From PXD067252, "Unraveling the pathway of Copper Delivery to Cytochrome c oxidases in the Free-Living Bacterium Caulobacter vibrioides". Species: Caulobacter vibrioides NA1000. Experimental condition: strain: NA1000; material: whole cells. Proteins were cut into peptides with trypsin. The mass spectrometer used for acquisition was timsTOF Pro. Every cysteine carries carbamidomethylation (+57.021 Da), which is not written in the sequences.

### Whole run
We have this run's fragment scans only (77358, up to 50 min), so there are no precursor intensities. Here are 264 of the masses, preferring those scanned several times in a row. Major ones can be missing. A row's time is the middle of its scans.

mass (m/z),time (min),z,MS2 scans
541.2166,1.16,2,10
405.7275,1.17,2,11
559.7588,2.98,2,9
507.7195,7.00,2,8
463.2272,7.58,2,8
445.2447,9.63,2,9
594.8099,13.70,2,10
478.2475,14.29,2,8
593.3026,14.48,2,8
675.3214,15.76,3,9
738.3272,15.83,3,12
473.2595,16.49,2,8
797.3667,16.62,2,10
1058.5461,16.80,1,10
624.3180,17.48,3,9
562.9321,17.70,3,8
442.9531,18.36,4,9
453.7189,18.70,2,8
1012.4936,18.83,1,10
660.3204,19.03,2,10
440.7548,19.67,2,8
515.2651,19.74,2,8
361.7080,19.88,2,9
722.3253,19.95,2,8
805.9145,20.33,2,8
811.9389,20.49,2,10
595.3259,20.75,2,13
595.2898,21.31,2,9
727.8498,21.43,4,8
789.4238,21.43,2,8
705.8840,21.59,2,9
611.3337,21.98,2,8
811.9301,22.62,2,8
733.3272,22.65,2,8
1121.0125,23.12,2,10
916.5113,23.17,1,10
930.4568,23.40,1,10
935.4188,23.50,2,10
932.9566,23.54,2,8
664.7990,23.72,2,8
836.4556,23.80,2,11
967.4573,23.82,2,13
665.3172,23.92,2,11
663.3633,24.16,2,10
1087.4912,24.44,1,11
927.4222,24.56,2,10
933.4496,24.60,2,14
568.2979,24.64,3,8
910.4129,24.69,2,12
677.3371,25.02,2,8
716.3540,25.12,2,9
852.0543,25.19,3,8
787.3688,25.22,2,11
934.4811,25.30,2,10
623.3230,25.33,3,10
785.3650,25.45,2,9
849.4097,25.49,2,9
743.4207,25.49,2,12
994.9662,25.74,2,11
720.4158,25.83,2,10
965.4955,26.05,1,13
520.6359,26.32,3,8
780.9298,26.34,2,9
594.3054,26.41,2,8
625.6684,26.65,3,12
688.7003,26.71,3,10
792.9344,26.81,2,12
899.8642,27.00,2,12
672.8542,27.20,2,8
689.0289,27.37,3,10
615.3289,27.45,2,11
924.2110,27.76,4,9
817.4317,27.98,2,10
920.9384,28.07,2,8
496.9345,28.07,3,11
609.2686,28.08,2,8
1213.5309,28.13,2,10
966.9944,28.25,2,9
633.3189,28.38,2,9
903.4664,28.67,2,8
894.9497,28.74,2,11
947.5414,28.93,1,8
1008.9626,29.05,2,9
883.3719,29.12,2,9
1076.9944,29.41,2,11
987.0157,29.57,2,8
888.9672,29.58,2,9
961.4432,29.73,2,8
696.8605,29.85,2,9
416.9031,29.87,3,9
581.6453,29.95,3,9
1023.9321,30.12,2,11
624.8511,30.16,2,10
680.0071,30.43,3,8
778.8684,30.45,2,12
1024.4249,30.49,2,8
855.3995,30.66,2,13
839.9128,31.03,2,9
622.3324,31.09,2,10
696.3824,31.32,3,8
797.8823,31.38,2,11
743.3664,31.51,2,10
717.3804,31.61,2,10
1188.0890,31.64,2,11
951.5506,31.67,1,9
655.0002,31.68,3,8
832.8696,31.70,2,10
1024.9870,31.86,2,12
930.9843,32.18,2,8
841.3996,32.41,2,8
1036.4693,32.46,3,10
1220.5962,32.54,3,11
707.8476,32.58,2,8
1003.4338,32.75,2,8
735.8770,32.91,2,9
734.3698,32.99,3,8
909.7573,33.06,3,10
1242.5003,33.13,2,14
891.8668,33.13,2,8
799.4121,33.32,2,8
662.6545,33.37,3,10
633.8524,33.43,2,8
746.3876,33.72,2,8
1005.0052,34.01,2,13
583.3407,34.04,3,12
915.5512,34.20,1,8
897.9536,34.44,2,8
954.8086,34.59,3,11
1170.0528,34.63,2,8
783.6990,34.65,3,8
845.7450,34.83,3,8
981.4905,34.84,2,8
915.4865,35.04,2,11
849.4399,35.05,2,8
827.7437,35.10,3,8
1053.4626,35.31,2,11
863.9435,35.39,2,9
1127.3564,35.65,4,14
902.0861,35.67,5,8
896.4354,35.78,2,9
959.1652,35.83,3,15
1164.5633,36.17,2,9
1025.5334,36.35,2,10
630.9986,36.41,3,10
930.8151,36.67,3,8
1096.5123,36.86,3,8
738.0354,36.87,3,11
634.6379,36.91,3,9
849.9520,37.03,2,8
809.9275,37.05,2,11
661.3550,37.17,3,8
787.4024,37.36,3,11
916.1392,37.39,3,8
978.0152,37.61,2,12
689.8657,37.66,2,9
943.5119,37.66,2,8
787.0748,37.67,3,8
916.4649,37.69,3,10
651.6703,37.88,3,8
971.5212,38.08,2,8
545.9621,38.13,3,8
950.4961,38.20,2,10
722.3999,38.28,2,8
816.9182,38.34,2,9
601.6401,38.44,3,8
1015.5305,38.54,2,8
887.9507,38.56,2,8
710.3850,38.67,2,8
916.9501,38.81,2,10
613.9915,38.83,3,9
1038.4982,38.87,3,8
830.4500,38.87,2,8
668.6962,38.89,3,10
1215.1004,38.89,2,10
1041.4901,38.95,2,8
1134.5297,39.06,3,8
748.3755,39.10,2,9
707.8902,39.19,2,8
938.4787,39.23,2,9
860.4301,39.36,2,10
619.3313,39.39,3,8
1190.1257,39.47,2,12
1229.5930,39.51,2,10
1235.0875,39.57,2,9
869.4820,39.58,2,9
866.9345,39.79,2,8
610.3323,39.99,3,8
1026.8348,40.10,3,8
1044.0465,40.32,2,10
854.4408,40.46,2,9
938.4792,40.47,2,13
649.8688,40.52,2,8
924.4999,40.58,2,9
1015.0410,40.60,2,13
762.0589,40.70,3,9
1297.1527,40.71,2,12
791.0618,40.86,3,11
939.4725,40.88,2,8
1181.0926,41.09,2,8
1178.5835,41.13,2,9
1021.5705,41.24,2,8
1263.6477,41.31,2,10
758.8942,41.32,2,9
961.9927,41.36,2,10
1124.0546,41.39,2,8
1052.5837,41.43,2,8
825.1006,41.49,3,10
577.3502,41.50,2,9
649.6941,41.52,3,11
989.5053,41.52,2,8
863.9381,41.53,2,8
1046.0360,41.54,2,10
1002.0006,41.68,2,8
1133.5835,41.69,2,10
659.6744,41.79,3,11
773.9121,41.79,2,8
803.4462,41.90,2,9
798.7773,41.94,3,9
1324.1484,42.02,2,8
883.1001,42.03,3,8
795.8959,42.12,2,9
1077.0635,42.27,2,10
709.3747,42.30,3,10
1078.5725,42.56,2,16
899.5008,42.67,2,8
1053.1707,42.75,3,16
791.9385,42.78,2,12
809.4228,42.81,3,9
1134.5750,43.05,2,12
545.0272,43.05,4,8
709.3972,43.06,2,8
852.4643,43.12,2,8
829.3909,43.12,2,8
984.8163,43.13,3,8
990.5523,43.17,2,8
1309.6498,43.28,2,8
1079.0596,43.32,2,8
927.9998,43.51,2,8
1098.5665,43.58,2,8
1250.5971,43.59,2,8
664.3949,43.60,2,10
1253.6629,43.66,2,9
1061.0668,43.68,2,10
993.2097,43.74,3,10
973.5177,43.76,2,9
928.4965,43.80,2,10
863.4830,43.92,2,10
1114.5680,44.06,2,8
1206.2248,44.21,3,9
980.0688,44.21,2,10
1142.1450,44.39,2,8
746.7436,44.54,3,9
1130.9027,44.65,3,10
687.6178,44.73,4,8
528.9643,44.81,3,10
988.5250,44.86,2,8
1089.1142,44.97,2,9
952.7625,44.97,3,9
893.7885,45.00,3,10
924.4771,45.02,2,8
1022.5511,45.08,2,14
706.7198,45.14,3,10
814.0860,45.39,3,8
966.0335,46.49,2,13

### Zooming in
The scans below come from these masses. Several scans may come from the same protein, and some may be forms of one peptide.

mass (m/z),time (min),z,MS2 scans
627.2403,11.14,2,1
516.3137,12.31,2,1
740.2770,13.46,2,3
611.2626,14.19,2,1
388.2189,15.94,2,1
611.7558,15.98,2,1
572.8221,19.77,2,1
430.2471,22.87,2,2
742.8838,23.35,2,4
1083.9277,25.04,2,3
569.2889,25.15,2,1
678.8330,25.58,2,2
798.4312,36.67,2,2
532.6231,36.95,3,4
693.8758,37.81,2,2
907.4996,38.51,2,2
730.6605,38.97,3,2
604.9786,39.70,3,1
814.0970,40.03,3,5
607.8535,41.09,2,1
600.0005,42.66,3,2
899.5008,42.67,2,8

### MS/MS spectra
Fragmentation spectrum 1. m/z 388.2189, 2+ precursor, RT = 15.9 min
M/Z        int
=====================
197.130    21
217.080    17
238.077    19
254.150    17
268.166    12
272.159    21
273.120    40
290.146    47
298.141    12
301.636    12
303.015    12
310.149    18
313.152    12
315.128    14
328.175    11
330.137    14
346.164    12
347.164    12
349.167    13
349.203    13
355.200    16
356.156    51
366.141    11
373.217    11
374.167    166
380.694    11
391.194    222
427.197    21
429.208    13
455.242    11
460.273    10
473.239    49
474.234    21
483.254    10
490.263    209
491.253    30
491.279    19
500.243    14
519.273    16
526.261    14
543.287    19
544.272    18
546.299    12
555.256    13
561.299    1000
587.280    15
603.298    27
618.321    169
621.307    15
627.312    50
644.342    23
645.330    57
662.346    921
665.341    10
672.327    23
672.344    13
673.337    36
Fragment assignments: y2 +DR at 290.15 | y3 +T at 391.19 | y4 +V at 490.26 | y5 +A at 561.30 | y6 +T at 662.35 | y2-NH3 at 273.12 | y3-NH3 at 374.17 | y4-NH3 at 473.24 | y5-H2O at 543.29 | y5-NH3 at 544.27 | y6-H2O at 644.34 | b2-H2O at 197.13 | b3-H2O at 268.17 | internal-TD at 217.08 | internal-TAV-H2O at 254.15 | internal-TAV at 272.16
Peptide: ITAVTDR
Conf.: 99%

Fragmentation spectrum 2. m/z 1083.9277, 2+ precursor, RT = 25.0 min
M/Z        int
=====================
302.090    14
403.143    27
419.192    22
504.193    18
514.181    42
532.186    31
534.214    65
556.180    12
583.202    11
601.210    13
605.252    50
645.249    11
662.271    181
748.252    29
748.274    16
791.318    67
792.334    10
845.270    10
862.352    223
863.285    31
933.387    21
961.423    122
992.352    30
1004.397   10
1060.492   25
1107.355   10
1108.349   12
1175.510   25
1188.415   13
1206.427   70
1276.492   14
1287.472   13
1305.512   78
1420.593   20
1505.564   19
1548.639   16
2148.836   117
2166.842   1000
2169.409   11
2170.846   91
Fragment assignments: y3 +EDR at 419.19 | y4 +D at 534.21 | y5 +A at 605.25 | y6 +G at 662.27 | y7 +E at 791.32 | y8 +A at 862.35 | y9 +V at 961.42 | y10 +V at 1060.49 | y11 +D at 1175.51 | y14 +EDE at 1548.64 | y17++ +TES at 933.39 | b4 at 403.14 | b5 +E at 532.19 | b7 +SE at 748.27 | b8 +D at 863.29 | b9 +E at 992.35 | b10 +D at 1107.36 | b11 +V at 1206.43 | b12 +V at 1305.51 | b14 +AE at 1505.56 | y6-NH3 at 645.25 | b5-H2O at 514.18 | b6-H2O at 601.21 | b8-H2O at 845.27 | b11-H2O at 1188.42 | b12-H2O at 1287.47 | a5 at 504.19 | prec at 2166.84 | b10 13C at 1108.35
Peptide: DGETESEDEDVVAEGADEDR
Conf.: 99%

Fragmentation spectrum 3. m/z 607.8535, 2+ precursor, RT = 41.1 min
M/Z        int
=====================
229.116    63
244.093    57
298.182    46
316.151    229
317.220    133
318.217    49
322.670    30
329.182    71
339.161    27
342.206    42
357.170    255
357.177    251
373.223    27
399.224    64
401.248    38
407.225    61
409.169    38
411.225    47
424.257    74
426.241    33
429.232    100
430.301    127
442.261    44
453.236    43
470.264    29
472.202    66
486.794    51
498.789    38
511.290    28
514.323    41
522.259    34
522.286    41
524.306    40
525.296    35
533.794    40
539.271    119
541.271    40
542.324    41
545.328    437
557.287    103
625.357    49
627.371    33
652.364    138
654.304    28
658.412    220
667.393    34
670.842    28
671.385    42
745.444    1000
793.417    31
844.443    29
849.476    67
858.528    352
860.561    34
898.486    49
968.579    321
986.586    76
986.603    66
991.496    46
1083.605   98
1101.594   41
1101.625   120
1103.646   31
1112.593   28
Fragment assignments: y3 +LGK at 317.22 | y4 +L at 430.30 | y5 +D at 545.33 | y6 +I at 658.41 | y7 +S at 745.44 | y7++ at 373.22 | y8 +L at 858.53 | y9 +Q at 986.59 | y10 +D at 1101.63 | b2 +LD at 229.12 | b3 +Q at 357.18 | b4 +L at 470.26 | b5 +S at 557.29 | b8 +IDL at 898.49 | y9-H2O at 968.58 | y10-H2O at 1083.61 | b3-H2O at 339.16 | b4-NH3 at 453.24 | b6-H2O at 652.36 | a3 at 329.18 | internal-DQ at 244.09 | internal-SID at 316.15 | internal-DLLG at 399.22 | internal-LSID at 429.23
Peptide: LDQLSIDLLGK
Conf.: 99%

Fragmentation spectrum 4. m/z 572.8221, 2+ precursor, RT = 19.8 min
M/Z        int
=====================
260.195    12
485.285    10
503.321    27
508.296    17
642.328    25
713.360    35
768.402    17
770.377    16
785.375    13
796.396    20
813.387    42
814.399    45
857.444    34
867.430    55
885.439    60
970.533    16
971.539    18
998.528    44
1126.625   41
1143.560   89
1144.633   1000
Fragment assignments: y2 +LK at 260.20 | y5 +ATA at 503.32 | y9++ at 508.30 | b5 at 642.33 | b6 +A at 713.36 | b7 +T at 814.40 | b8 +A at 885.44 | b9 +L at 998.53 | b7-H2O at 796.40 | b8-H2O at 867.43 | a8 at 857.44 | a9 at 970.53 | prec at 1144.63 | a9 13C at 971.54
Peptide: ERNIEATALK
Conf.: 99%

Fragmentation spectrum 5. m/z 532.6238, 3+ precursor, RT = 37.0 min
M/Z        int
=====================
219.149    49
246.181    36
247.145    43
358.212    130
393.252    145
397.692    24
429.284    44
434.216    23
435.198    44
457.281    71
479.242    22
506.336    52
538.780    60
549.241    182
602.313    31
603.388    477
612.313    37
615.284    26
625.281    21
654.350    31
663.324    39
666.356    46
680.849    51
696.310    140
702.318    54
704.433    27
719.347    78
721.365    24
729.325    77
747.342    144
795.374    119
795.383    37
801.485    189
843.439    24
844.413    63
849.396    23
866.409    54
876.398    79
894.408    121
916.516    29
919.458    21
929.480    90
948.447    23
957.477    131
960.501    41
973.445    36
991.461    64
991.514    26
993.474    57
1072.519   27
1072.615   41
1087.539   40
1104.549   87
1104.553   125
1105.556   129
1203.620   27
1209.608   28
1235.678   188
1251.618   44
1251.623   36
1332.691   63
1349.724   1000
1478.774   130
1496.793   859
Fragment assignments: y2 +VK at 246.18 | y3 +F at 393.25 | y4 +L at 506.34 | y5 +P at 603.39 | y6 +T at 704.43 | y7 +P at 801.49 | y8 +D at 916.52 | y9 +R at 1072.62 | y10 +Y at 1235.68 | y11 +N at 1349.72 | y12 +F at 1496.79 | b2 +VF at 247.15 | b6 at 795.37 | b8 +PT at 993.47 | b10 +PL at 1203.62 | b10++ at 602.31 | y11-H2O++ at 666.36 | y12-H2O at 1478.77 | b5-NH3 at 663.32 | b9-H2O at 1072.52 | b11-H2O at 1332.69 | a2 at 219.15 | internal-PLF at 358.21 | internal-NYR at 434.22 | internal-YRD at 435.20 | internal-PLFV at 457.28 | internal-NYRD at 549.24
Peptide: VFNYRDPTPLFVK
Conf.: 99%

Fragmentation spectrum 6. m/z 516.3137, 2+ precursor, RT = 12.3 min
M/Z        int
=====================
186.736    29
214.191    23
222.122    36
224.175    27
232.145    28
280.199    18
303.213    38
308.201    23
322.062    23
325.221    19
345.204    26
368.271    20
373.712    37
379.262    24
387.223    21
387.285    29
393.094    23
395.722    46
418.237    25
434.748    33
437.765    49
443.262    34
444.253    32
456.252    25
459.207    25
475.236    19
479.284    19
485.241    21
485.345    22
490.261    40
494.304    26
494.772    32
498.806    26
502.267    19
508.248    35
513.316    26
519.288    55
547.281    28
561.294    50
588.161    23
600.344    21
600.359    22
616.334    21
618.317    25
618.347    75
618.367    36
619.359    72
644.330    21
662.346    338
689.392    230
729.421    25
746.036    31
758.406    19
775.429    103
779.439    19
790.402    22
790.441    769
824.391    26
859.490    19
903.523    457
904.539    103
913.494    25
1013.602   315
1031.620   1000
Fragment assignments: y2 +RK at 303.21 | y3 +D at 418.24 | y4 +T at 519.29 | y5 +V at 618.35 | y6 +A at 689.39 | y6++ at 345.20 | y7 +T at 790.44 | y7++ at 395.72 | y8 +I at 903.52 | b7 at 729.42 | b8++ +R at 443.26 | y4-NH3 at 502.27 | y5-H2O at 600.34 | b2-H2O at 224.18 | b3-H2O at 325.22 | b8-NH3++ at 434.75 | a2 at 214.19 | prec at 1031.62
Peptide: KITAVTDRK
Conf.: 99%

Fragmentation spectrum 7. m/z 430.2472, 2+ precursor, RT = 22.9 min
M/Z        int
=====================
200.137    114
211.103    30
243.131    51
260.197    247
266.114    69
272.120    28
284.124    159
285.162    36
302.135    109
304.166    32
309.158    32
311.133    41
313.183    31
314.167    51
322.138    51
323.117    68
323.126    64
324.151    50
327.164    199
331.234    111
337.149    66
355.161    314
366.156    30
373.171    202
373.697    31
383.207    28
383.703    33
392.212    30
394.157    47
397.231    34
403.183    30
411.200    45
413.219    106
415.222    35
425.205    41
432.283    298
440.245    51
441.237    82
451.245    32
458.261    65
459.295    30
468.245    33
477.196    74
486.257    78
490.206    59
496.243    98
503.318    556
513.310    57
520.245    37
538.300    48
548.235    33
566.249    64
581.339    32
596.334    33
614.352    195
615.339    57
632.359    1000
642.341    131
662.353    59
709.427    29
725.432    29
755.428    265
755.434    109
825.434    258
Fragment assignments: y2 +LK at 260.20 | y3 +A at 331.23 | y4 +T at 432.28 | y5 +A at 503.32 | y6 +E at 632.36 | y6-H2O at 614.35 | y6-NH3 at 615.34 | a2 at 200.14 | internal-EAT-H2O at 284.12 | internal-EAT at 302.14 | internal-EATA at 373.17
Peptide: NIEATALK
Conf.: 99%

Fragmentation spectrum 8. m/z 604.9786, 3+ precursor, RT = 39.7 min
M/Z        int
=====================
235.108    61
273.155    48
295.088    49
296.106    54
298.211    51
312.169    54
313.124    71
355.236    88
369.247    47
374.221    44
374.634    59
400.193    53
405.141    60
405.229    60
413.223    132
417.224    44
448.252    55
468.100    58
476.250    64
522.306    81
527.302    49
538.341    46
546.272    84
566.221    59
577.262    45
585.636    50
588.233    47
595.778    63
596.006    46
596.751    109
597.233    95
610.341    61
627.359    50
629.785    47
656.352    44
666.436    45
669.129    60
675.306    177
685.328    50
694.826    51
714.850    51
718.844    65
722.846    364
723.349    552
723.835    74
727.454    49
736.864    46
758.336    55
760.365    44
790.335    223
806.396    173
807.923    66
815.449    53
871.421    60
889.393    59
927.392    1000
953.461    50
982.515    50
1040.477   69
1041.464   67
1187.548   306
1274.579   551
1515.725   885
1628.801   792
Fragment assignments: y3 +NQR at 417.22 | y5 +EE at 675.31 | y6 +D at 790.34 | y7 +H at 927.39 | y8 +I at 1040.48 | y9 +F at 1187.55 | y10 +S at 1274.58 | y12++ +GL at 722.85 | y13 +A at 1515.73 | y14 +L at 1628.80 | b3 +ALL at 298.21 | b4 +A at 369.25 | y3-NH3 at 400.19 | y11-H2O++ at 685.33 | y14-NH3++ at 806.40 | internal-SF at 235.11 | internal-LLAG at 355.24 | y12++ 13C at 723.35
Peptide: ALLAGLSFIHDEENQR
Conf.: 99%

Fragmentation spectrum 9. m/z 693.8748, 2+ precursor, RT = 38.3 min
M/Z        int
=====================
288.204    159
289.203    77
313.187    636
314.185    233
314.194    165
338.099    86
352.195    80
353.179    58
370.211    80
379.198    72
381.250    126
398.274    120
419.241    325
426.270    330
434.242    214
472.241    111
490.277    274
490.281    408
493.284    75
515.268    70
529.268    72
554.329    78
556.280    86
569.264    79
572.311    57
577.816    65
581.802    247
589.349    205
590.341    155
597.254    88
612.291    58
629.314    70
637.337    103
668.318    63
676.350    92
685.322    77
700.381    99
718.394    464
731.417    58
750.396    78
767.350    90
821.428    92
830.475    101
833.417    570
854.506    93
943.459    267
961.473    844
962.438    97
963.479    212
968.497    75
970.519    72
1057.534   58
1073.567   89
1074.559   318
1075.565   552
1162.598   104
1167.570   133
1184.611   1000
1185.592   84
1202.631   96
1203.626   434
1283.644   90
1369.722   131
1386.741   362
Fragment assignments: y2 +LR at 288.20 | y3 +M at 419.24 | y4 +A at 490.28 | y5 +V at 589.35 | y6 +E at 718.39 | y7 +D at 833.42 | y8 +Q at 961.47 | y9 +L at 1074.56 | y10 +Q at 1202.63 | y11++ +A at 637.34 | b3 +LAQ at 313.19 | b4 +L at 426.27 | b5 +Q at 554.33 | b9 at 968.50 | y6-H2O at 700.38 | y8-H2O at 943.46 | y8-H2O++ at 472.24 | y9-NH3 at 1057.53 | y9-NH3++ at 529.27 | y10-H2O at 1184.61 | y10-NH3 at 1185.59 | a4 at 398.27 | prec at 1386.74 | internal-QLQ at 370.21
Peptide: LAQLQDEVAMLR
Conf.: 99%

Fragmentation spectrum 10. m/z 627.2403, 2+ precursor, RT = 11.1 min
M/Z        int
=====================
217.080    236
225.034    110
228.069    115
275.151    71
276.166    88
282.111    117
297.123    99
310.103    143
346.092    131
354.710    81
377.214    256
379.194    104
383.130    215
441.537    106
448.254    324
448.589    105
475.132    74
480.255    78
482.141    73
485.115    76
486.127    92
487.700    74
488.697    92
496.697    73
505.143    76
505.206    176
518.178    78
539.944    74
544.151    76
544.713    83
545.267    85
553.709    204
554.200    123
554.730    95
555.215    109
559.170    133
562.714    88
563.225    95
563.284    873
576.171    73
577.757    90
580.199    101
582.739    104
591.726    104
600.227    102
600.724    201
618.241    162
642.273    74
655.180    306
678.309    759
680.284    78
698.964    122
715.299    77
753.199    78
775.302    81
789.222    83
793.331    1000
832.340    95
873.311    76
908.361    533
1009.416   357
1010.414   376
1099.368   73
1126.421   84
Fragment assignments: y2 +TR at 276.17 | y3 +T at 377.21 | y4 +A at 448.25 | y5 +D at 563.28 | y6 +D at 678.31 | y7 +D at 793.33 | y8 +D at 908.36 | y9 +T at 1009.42 | y9++ at 505.21 | y10++ +D at 562.71 | b5 at 576.17 | y5-H2O at 545.27 | y9-NH3++ at 496.70 | y10-H2O++ at 553.71 | y10-NH3++ at 554.20 | a2 at 217.08 | prec-H2O++ at 618.24 | y9 13C at 1010.41
Peptide: EDTDDDDATTR
Conf.: 99%

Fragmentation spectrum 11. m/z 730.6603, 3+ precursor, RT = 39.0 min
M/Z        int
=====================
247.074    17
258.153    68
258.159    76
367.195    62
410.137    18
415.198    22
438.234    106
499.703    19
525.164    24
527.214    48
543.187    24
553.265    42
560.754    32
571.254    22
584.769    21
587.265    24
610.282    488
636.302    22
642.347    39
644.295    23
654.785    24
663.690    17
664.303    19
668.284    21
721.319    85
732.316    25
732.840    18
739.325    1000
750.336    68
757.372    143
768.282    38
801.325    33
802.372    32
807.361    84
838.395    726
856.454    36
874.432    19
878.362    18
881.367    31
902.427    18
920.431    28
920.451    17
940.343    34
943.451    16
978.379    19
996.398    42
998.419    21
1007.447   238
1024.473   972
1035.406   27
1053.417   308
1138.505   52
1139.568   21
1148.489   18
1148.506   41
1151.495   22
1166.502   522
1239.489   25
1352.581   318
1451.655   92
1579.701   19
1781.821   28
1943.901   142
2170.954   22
Fragment assignments: y3 +GYK at 367.20 | y4 +A at 438.23 | y5 +D at 553.27 | y6 +G at 610.28 | y7 +E at 739.33 | y8 +V at 838.40 | y9 +W at 1024.47 | y17 at 1943.90 | b2 +DM at 247.07 | b3 +Y at 410.14 | b4 +D at 525.16 | b6 +KD at 768.28 | b7 +L at 881.37 | b8 +D at 996.40 | b9 +G at 1053.42 | b9++ at 527.21 | b10 +I at 1166.50 | b11 +W at 1352.58 | b12 +V at 1451.66 | y7-H2O at 721.32 | y9-NH3 at 1007.45 | b8-H2O at 978.38 | b9-H2O at 1035.41 | b10-H2O at 1148.49 | b11-NH3++ at 668.28 | a10 at 1138.51 | internal-WVE at 415.20
Peptide: DMYDKDLDGIWVEGDAGYK
Conf.: 99%

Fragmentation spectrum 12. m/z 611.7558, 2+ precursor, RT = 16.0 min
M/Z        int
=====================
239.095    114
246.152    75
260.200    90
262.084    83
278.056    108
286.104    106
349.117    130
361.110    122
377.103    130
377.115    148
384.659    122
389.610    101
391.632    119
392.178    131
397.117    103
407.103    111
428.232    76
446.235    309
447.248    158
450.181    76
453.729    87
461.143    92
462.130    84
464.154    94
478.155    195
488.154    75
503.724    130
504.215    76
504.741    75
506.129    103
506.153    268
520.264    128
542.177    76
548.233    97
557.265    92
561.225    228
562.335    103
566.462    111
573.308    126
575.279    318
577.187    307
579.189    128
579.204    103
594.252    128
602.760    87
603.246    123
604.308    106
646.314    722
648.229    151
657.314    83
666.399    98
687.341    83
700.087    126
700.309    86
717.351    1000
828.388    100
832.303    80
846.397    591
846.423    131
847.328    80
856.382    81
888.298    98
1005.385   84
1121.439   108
Fragment assignments: y2 +AR at 246.15 | y4 +EA at 446.24 | y5 +E at 575.28 | y6 +A at 646.31 | y7 +A at 717.35 | y8 +E at 846.40 | y9++ +C at 503.72 | y10 +N[+0.9840] at 1121.44 | y10++ at 561.23 | b3 +TN[+0.9840]C at 377.12 | b4 +E at 506.15 | b5 +A at 577.19 | b6 +A at 648.23 | y4-H2O at 428.23 | y5-H2O at 557.27 | y8-H2O at 828.39 | b8-H2O at 888.30 | a3 at 349.12 | prec-H2O++ at 602.76 | prec-NH3++ at 603.25
Peptide: TN[+0.9840]CEAAEEAAR
Conf.: 99%

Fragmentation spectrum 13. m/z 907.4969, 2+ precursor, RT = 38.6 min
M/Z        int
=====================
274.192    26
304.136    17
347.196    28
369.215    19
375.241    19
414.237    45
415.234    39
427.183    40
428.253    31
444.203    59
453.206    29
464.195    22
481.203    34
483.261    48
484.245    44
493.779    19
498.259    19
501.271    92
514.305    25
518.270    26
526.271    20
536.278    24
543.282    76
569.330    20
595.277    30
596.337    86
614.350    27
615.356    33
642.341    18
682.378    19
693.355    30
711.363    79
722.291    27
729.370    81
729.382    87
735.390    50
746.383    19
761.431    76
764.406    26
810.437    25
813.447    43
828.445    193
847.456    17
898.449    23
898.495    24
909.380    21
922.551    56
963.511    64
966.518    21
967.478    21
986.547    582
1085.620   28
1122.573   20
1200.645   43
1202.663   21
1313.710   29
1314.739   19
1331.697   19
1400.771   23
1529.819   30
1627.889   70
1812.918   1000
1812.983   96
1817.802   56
Fragment assignments: y2 +VR at 274.19 | y7 at 761.43 | y9 +PQ at 986.55 | y9++ at 493.78 | y10 +V at 1085.62 | y11 +D at 1200.65 | y12 +L at 1313.71 | y13 +S at 1400.77 | y15 +VQ at 1627.89 | b4 at 414.24 | b5 +S at 501.27 | b6 +L at 614.35 | b7 +D at 729.38 | b8 +V at 828.45 | y9-CH4SO at 922.55 | b5-H2O at 483.26 | b5-NH3 at 484.25 | b6-H2O at 596.34 | b7-H2O at 711.36 | b8-H2O at 810.44 | prec-H2O++ at 898.50 | internal-VQSL at 428.25
Peptide: SVVQSLDVPQGM[+15.9949]GLIVR
Conf.: 99%

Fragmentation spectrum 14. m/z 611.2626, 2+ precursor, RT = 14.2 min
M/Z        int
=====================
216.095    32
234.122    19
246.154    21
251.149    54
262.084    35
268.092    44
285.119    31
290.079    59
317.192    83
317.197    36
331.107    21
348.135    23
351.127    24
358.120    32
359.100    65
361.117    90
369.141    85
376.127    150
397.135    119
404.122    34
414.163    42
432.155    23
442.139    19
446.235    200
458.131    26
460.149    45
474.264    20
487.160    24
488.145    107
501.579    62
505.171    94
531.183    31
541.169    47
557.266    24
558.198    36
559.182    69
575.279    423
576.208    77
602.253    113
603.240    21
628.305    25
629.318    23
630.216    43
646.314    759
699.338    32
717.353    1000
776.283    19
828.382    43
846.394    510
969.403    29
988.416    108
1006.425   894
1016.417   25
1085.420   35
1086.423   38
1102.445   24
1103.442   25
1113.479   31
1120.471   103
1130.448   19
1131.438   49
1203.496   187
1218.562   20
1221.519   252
Against scan 12, the neutral mass is about 0.99 Da lighter. Recurring here: scan 12's y2, y4, y5, y6, y7 and y8. Moved by the same mass: that scan's b3 to 376.13, b4 to 505.17, b5 to 576.21, y10 to 1120.47.
Fragment assignments: y2 +AR at 246.15 | y3 +A at 317.19 | y4 +E at 446.24 | y5 +E at 575.28 | y6 +A at 646.31 | y7 +A at 717.35 | y8 +E at 846.39 | y9 +C at 1006.43 | y10 +N at 1120.47 | b2 +TN at 216.10 | b3 +C at 376.13 | b4 +E at 505.17 | b5 +A at 576.21 | b7 +AE at 776.28 | y5-H2O at 557.27 | y6-H2O at 628.31 | y7-H2O at 699.34 | y8-H2O at 828.38 | y9-H2O at 988.42 | y10-H2O at 1102.45 | y10-NH3 at 1103.44 | b3-H2O at 358.12 | b3-NH3 at 359.10 | b4-H2O at 487.16 | b4-NH3 at 488.15 | b5-H2O at 558.20 | b5-NH3 at 559.18 | b6-NH3 at 630.22 | a3 at 348.14 | prec-H2O++ at 602.25 | prec at 1221.52 | internal-CE-CO at 262.08 | internal-CE at 290.08 | internal-CEA at 361.12 | internal-NCE at 404.12 | internal-CEAA at 432.16
Peptide: TNCEAAEEAAR
Conf.: 99%

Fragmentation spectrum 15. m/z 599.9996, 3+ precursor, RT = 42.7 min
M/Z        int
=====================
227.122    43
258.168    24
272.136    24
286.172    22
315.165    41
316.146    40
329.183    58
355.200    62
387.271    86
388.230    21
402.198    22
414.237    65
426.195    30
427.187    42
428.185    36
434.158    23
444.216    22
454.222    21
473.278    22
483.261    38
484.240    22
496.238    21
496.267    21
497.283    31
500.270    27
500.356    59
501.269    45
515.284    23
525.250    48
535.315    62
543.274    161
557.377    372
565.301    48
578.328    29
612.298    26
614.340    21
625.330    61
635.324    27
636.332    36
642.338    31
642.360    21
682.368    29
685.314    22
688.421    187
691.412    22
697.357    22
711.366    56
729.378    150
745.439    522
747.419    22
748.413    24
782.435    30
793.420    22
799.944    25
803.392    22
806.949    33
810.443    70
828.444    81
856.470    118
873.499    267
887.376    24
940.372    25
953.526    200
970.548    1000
Against scan 13, this peptide measures about 16.00 Da lighter. Recurring here: that scan's b4, b5, b6, b7 and b8. Shifted by that mass: that scan's y7 to 745.44, y9 to 970.55.
Fragment assignments: y3 +IVR at 387.27 | y4 +L at 500.36 | y5 +G at 557.38 | y6 +M at 688.42 | y7 +G at 745.44 | y8 +Q at 873.50 | y9 +P at 970.55 | y10++ +V at 535.32 | b3 +SVV at 286.17 | b4 +Q at 414.24 | b5 +S at 501.27 | b6 +L at 614.34 | b7 +D at 729.38 | b8 +V at 828.44 | y8-NH3 at 856.47 | y9-NH3 at 953.53 | y14-NH3++ at 748.41 | b5-H2O at 483.26 | b5-NH3 at 484.24 | b7-H2O at 711.37 | b8-H2O at 810.44 | internal-VQS at 315.17 | internal-QSL at 329.18
Peptide: SVVQSLDVPQGMGLIVR
Conf.: 99%

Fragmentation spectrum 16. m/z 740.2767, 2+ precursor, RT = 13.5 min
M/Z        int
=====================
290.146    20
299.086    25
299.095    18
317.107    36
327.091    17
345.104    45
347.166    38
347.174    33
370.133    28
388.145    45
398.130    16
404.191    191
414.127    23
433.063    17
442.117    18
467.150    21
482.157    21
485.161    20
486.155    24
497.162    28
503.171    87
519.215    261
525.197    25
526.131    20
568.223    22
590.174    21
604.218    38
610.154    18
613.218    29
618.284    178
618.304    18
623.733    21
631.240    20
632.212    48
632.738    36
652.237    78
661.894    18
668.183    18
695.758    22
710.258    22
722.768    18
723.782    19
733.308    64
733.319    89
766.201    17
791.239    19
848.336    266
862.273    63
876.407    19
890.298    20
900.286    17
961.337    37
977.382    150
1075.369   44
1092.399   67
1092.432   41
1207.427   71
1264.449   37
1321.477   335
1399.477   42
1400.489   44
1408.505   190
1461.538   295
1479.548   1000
Fragment assignments: y2 +DR at 290.15 | y3 +G at 347.17 | y4 +G at 404.19 | y5 +N[+0.9840] at 519.22 | y6 +V at 618.28 | y7 +D at 733.31 | y8 +D at 848.34 | y9 +E at 977.38 | y10 +D at 1092.40 | y11 +D at 1207.43 | y11++ at 604.22 | y12 +G at 1264.45 | y12++ at 632.74 | y13 +G at 1321.48 | y14 +S at 1408.51 | b5 at 388.15 | b6 +D at 503.17 | b7 +E at 632.21 | b9 +DD at 862.27 | b10 +V at 961.34 | y10-NH3 at 1075.37 | y12-H2O++ at 623.73 | y13-H2O++ at 652.24 | y14-H2O++ at 695.76 | b5-H2O at 370.13 | b6-H2O at 485.16 | prec at 1479.55 | internal-SGGD at 317.11 | internal-GGDD at 345.10
Peptide: ASGGDDEDDVN[+0.9840]GGDR
Conf.: 99%

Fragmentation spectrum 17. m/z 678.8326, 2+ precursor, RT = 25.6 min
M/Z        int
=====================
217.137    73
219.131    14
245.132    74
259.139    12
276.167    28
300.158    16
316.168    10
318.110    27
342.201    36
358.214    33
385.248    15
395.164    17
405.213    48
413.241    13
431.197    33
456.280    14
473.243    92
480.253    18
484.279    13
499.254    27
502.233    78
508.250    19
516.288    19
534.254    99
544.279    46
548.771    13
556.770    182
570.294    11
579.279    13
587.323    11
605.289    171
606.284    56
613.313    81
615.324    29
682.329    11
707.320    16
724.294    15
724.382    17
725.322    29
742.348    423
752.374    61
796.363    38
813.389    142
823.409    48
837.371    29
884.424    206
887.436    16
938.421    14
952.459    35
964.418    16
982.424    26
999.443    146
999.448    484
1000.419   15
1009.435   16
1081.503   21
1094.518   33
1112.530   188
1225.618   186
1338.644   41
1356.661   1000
Fragment assignments: y2 +TR at 276.17 | y3 +E at 405.21 | y4 +E at 534.25 | y5 +A at 605.29 | y6 +H at 742.35 | y7 +A at 813.39 | y8 +A at 884.42 | y9 +D at 999.45 | y10 +I at 1112.53 | y10++ at 556.77 | y11 +L at 1225.62 | y11++ at 613.31 | b2 +ML at 245.13 | b3 +I at 358.21 | b4 +D at 473.24 | b5 +A at 544.28 | b6 +A at 615.32 | b7 +H at 752.37 | b8 +A at 823.41 | b9 +E at 952.46 | b10 +E at 1081.50 | y2-NH3 at 259.14 | y6-NH3 at 725.32 | y7-NH3 at 796.36 | y9-NH3 at 982.42 | y10-H2O at 1094.52 | a2 at 217.14 | a5 at 516.29 | a6 at 587.32 | a7 at 724.38 | prec at 1356.66 | internal-IDA at 300.16 | internal-LID at 342.20 | internal-LIDA at 413.24
Peptide: MLIDAAHAEETR
Conf.: 99%

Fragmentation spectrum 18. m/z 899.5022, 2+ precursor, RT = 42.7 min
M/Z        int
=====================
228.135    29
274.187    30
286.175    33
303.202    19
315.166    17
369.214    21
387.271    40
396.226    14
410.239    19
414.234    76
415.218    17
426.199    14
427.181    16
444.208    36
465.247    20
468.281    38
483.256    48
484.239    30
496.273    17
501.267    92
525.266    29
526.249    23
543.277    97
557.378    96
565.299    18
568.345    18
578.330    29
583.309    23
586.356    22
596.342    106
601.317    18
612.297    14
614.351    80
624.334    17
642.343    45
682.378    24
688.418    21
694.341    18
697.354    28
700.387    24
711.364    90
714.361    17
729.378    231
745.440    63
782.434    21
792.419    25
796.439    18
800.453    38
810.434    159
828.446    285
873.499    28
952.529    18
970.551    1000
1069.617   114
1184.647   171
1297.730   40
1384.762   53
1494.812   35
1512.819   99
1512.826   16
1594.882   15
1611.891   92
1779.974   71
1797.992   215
The same neutral mass as scan 15, in a different charge state and at about the same time. Recurring here: that scan's b7, b8, y3, y5, y6, y7, y8 and y9.
Fragment assignments: y2 +VR at 274.19 | y3 +I at 387.27 | y5 +GL at 557.38 | y6 +M at 688.42 | y7 +G at 745.44 | y8 +Q at 873.50 | y9 +P at 970.55 | y10 +V at 1069.62 | y11 +D at 1184.65 | y12 +L at 1297.73 | y13 +S at 1384.76 | y14 +Q at 1512.82 | y15 +V at 1611.89 | b3 +SVV at 286.18 | b4 +Q at 414.23 | b5 +S at 501.27 | b6 +L at 614.35 | b7 +D at 729.38 | b8 +V at 828.45 | y14-H2O at 1494.81 | b4-H2O at 396.23 | b5-H2O at 483.26 | b5-NH3 at 484.24 | b6-H2O at 596.34 | b7-H2O at 711.36 | b8-H2O at 810.43 | a6 at 586.36 | a8 at 800.45 | prec at 1797.99 | internal-VQ at 228.14 | internal-VQS at 315.17 | internal-SLDV at 415.22 | internal-QSLD at 444.21
Peptide: SVVQSLDVPQGMGLIVR
Conf.: 99%

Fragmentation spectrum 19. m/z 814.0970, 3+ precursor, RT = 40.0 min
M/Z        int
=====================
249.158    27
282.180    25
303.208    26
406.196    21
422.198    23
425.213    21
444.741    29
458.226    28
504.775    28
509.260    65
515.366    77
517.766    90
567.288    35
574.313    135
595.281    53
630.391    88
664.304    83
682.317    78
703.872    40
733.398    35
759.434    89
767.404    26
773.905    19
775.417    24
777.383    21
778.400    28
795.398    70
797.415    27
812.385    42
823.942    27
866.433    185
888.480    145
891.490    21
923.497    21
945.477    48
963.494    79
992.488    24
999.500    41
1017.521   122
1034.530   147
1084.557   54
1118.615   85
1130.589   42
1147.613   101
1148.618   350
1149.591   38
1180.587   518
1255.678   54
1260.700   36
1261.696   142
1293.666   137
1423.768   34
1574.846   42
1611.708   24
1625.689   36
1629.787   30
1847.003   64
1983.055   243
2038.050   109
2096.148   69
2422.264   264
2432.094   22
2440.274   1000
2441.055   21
Fragment assignments: y2 +KR at 303.21 | y4 +LV at 515.37 | y5 +D at 630.39 | y6 +E at 759.43 | y7 +E at 888.48 | y7++ at 444.74 | y8 +E at 1017.52 | y8++ at 509.26 | y9 +Y at 1180.59 | y10 +I at 1293.67 | y11++ +L at 703.87 | y13 +PA at 1574.85 | y16++ +SIA at 923.50 | y17 +H at 1983.06 | y18 +L at 2096.15 | b4 at 458.23 | b5 +H at 595.28 | b6 +S at 682.32 | b7 +I at 795.40 | b8 +A at 866.43 | b9 +P at 963.49 | b10 +A at 1034.53 | b10++ at 517.77 | b11 +L at 1147.61 | b11++ at 574.31 | b12 +I at 1260.70 | b13 +Y at 1423.77 | y8-H2O at 999.50 | b6-H2O at 664.30 | b7-H2O at 777.38 | b8-NH3++ at 425.21 | b9-H2O at 945.48 | b11-NH3 at 1130.59 | a5 at 567.29 | a7 at 767.40 | prec at 2440.27 | internal-IAP at 282.18 | internal-IYE at 406.20
Peptide: ENTLHSIAPALIYEEEDLVKR
Conf.: 99%

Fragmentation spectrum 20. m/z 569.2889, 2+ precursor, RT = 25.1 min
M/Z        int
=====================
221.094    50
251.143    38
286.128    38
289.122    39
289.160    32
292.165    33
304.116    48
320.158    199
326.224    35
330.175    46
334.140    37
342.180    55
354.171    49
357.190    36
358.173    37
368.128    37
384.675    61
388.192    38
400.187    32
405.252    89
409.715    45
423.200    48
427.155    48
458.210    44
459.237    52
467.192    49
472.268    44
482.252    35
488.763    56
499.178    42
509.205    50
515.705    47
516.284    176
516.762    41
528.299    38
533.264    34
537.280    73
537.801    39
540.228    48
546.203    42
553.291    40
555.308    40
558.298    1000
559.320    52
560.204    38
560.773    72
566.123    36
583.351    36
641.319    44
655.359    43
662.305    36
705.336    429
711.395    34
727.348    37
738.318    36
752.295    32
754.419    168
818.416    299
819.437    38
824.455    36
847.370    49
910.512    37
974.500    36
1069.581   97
Fragment assignments: y5 at 558.30 | y6 +M[+15.9949] at 705.34 | y7 +L at 818.42 | y7++ at 409.72 | y9 +GV at 974.50 | b2 +YG at 221.09 | b3 +V at 320.16 | y3-NH3 at 330.18 | y7-CH4SO at 754.42 | y9-CH4SO at 910.51 | b5-CH4SO at 516.28 | a3 at 292.17 | prec-NH3++ at 560.77
Peptide: YGVLM[+15.9949]PNTAR
Conf.: 99%

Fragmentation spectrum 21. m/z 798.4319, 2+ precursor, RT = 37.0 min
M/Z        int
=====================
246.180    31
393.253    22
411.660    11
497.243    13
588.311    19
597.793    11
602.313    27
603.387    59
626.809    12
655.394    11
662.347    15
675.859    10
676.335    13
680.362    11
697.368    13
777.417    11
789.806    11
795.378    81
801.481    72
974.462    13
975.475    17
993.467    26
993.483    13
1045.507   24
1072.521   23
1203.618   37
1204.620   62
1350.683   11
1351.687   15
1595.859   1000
The same neutral mass as scan 5, in a different charge state and at about the same time. The peaks in common include that scan's b6, b8, b10, b10++, y2, y3, y5 and y7.
Fragment assignments: y2 +VK at 246.18 | y3 +F at 393.25 | y5 +PL at 603.39 | y7 +PT at 801.48 | b5 at 680.36 | b6 +D at 795.38 | b8 +PT at 993.48 | b8++ at 497.24 | b10 +PL at 1203.62 | b10++ at 602.31 | b11 +F at 1350.68 | b5-H2O at 662.35 | b8-H2O at 975.48 | b9-H2O at 1072.52 | prec at 1595.86 | b11 13C at 1351.69
Peptide: VFNYRDPTPLFVK
Conf.: 90%

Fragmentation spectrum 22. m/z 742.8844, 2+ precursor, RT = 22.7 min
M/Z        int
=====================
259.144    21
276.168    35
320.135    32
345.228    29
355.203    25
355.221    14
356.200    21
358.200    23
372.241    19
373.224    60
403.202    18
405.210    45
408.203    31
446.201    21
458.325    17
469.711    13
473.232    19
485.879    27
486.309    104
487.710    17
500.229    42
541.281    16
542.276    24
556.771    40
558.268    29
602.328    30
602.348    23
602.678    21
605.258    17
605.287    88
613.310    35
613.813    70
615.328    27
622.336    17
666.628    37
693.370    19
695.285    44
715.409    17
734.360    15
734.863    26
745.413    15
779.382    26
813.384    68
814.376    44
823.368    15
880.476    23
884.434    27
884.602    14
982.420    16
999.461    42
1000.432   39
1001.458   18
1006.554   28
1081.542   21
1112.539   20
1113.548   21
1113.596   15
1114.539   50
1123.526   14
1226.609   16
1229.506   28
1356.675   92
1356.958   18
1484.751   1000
Compared with scan 17, this peptide measures about 128.10 Da heavier. Shared peaks include scan 17's y3, y5, y7, y8, y9, y10, y10++ and y11++. Shifted by that mass: scan 17's b3 to 486.31 (b4 here), b7 to 880.48 (b8 here).
Fragment assignments: y2 +TR at 276.17 | y3 +E at 405.21 | y5 +AE at 605.29 | y7 +AH at 813.38 | y8 +A at 884.43 | y9 +D at 999.46 | y9++ at 500.23 | y10 +I at 1112.54 | y10++ at 556.77 | y11++ +L at 613.31 | y12 +M at 1356.68 | b3 +KML at 373.22 | b4 +I at 486.31 | b8 at 880.48 | y2-NH3 at 259.14 | y9-NH3 at 982.42 | b3-H2O at 355.22 | b3-NH3 at 356.20 | a3 at 345.23 | prec-NH3++ at 734.36 | prec at 1484.75 | prec-NH3++ 13C at 734.86 | y10 13C at 1113.55
Peptide: KMLIDAAHAEETR
Conf.: 99%

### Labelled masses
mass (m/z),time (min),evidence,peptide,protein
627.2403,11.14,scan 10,EDTDDDDATTR,rne
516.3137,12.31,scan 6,KITAVTDRK,rne
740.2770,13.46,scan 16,ASGGDDEDDVN[+0.9840]GGDR,rne
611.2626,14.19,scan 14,TNCEAAEEAAR,rne
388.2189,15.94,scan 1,ITAVTDR,rne
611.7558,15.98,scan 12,TN[+0.9840]CEAAEEAAR,rne
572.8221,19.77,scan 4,ERNIEATALK,rne
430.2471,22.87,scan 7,NIEATALK,rne
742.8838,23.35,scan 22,KMLIDAAHAEETR,rne
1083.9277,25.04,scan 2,DGETESEDEDVVAEGADEDR,rne
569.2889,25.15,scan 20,YGVLM[+15.9949]PNTAR,rne
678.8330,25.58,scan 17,MLIDAAHAEETR,rne
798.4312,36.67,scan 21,VFNYRDPTPLFVK,rne
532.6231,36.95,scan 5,VFNYRDPTPLFVK,rne
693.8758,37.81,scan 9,LAQLQDEVAMLR,Conserved hypothetical membrane protein (A0A0H3CBA6)
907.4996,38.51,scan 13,SVVQSLDVPQGM[+15.9949]GLIVR,rne
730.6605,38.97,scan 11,DMYDKDLDGIWVEGDAGYK,rne
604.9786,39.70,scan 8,ALLAGLSFIHDEENQR,Ribonuclease BN (A0A0H3CAM7)
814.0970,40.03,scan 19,ENTLHSIAPALIYEEEDLVKR,rne
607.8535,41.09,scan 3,LDQLSIDLLGK,Conserved hypothetical membrane protein (A0A0H3CBA6)
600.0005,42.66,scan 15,SVVQSLDVPQGMGLIVR,rne
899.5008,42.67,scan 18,SVVQSLDVPQGMGLIVR,rne

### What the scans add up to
- Scans 1, 2, 4, 5, 6, 7, 10, 11, 12, 13, 14, 15, 16, 17, 18, 19, 20, 21 and 22: 15 peptides of Ribonuclease E (rne, A0A0H3CAR6). These scans cover residues 4-16, 107-121, 183-192, 199-207, 211-227, 254-274, 278-296, 313-325, 369-389, 589-599 and 630-649 of its 898 residues.
- Scans 3 and 9: 2 peptides of Conserved hypothetical membrane protein (CCNA_03059, A0A0H3CBA6). These scans cover residues 6-16 and 169-180 of its 185 residues.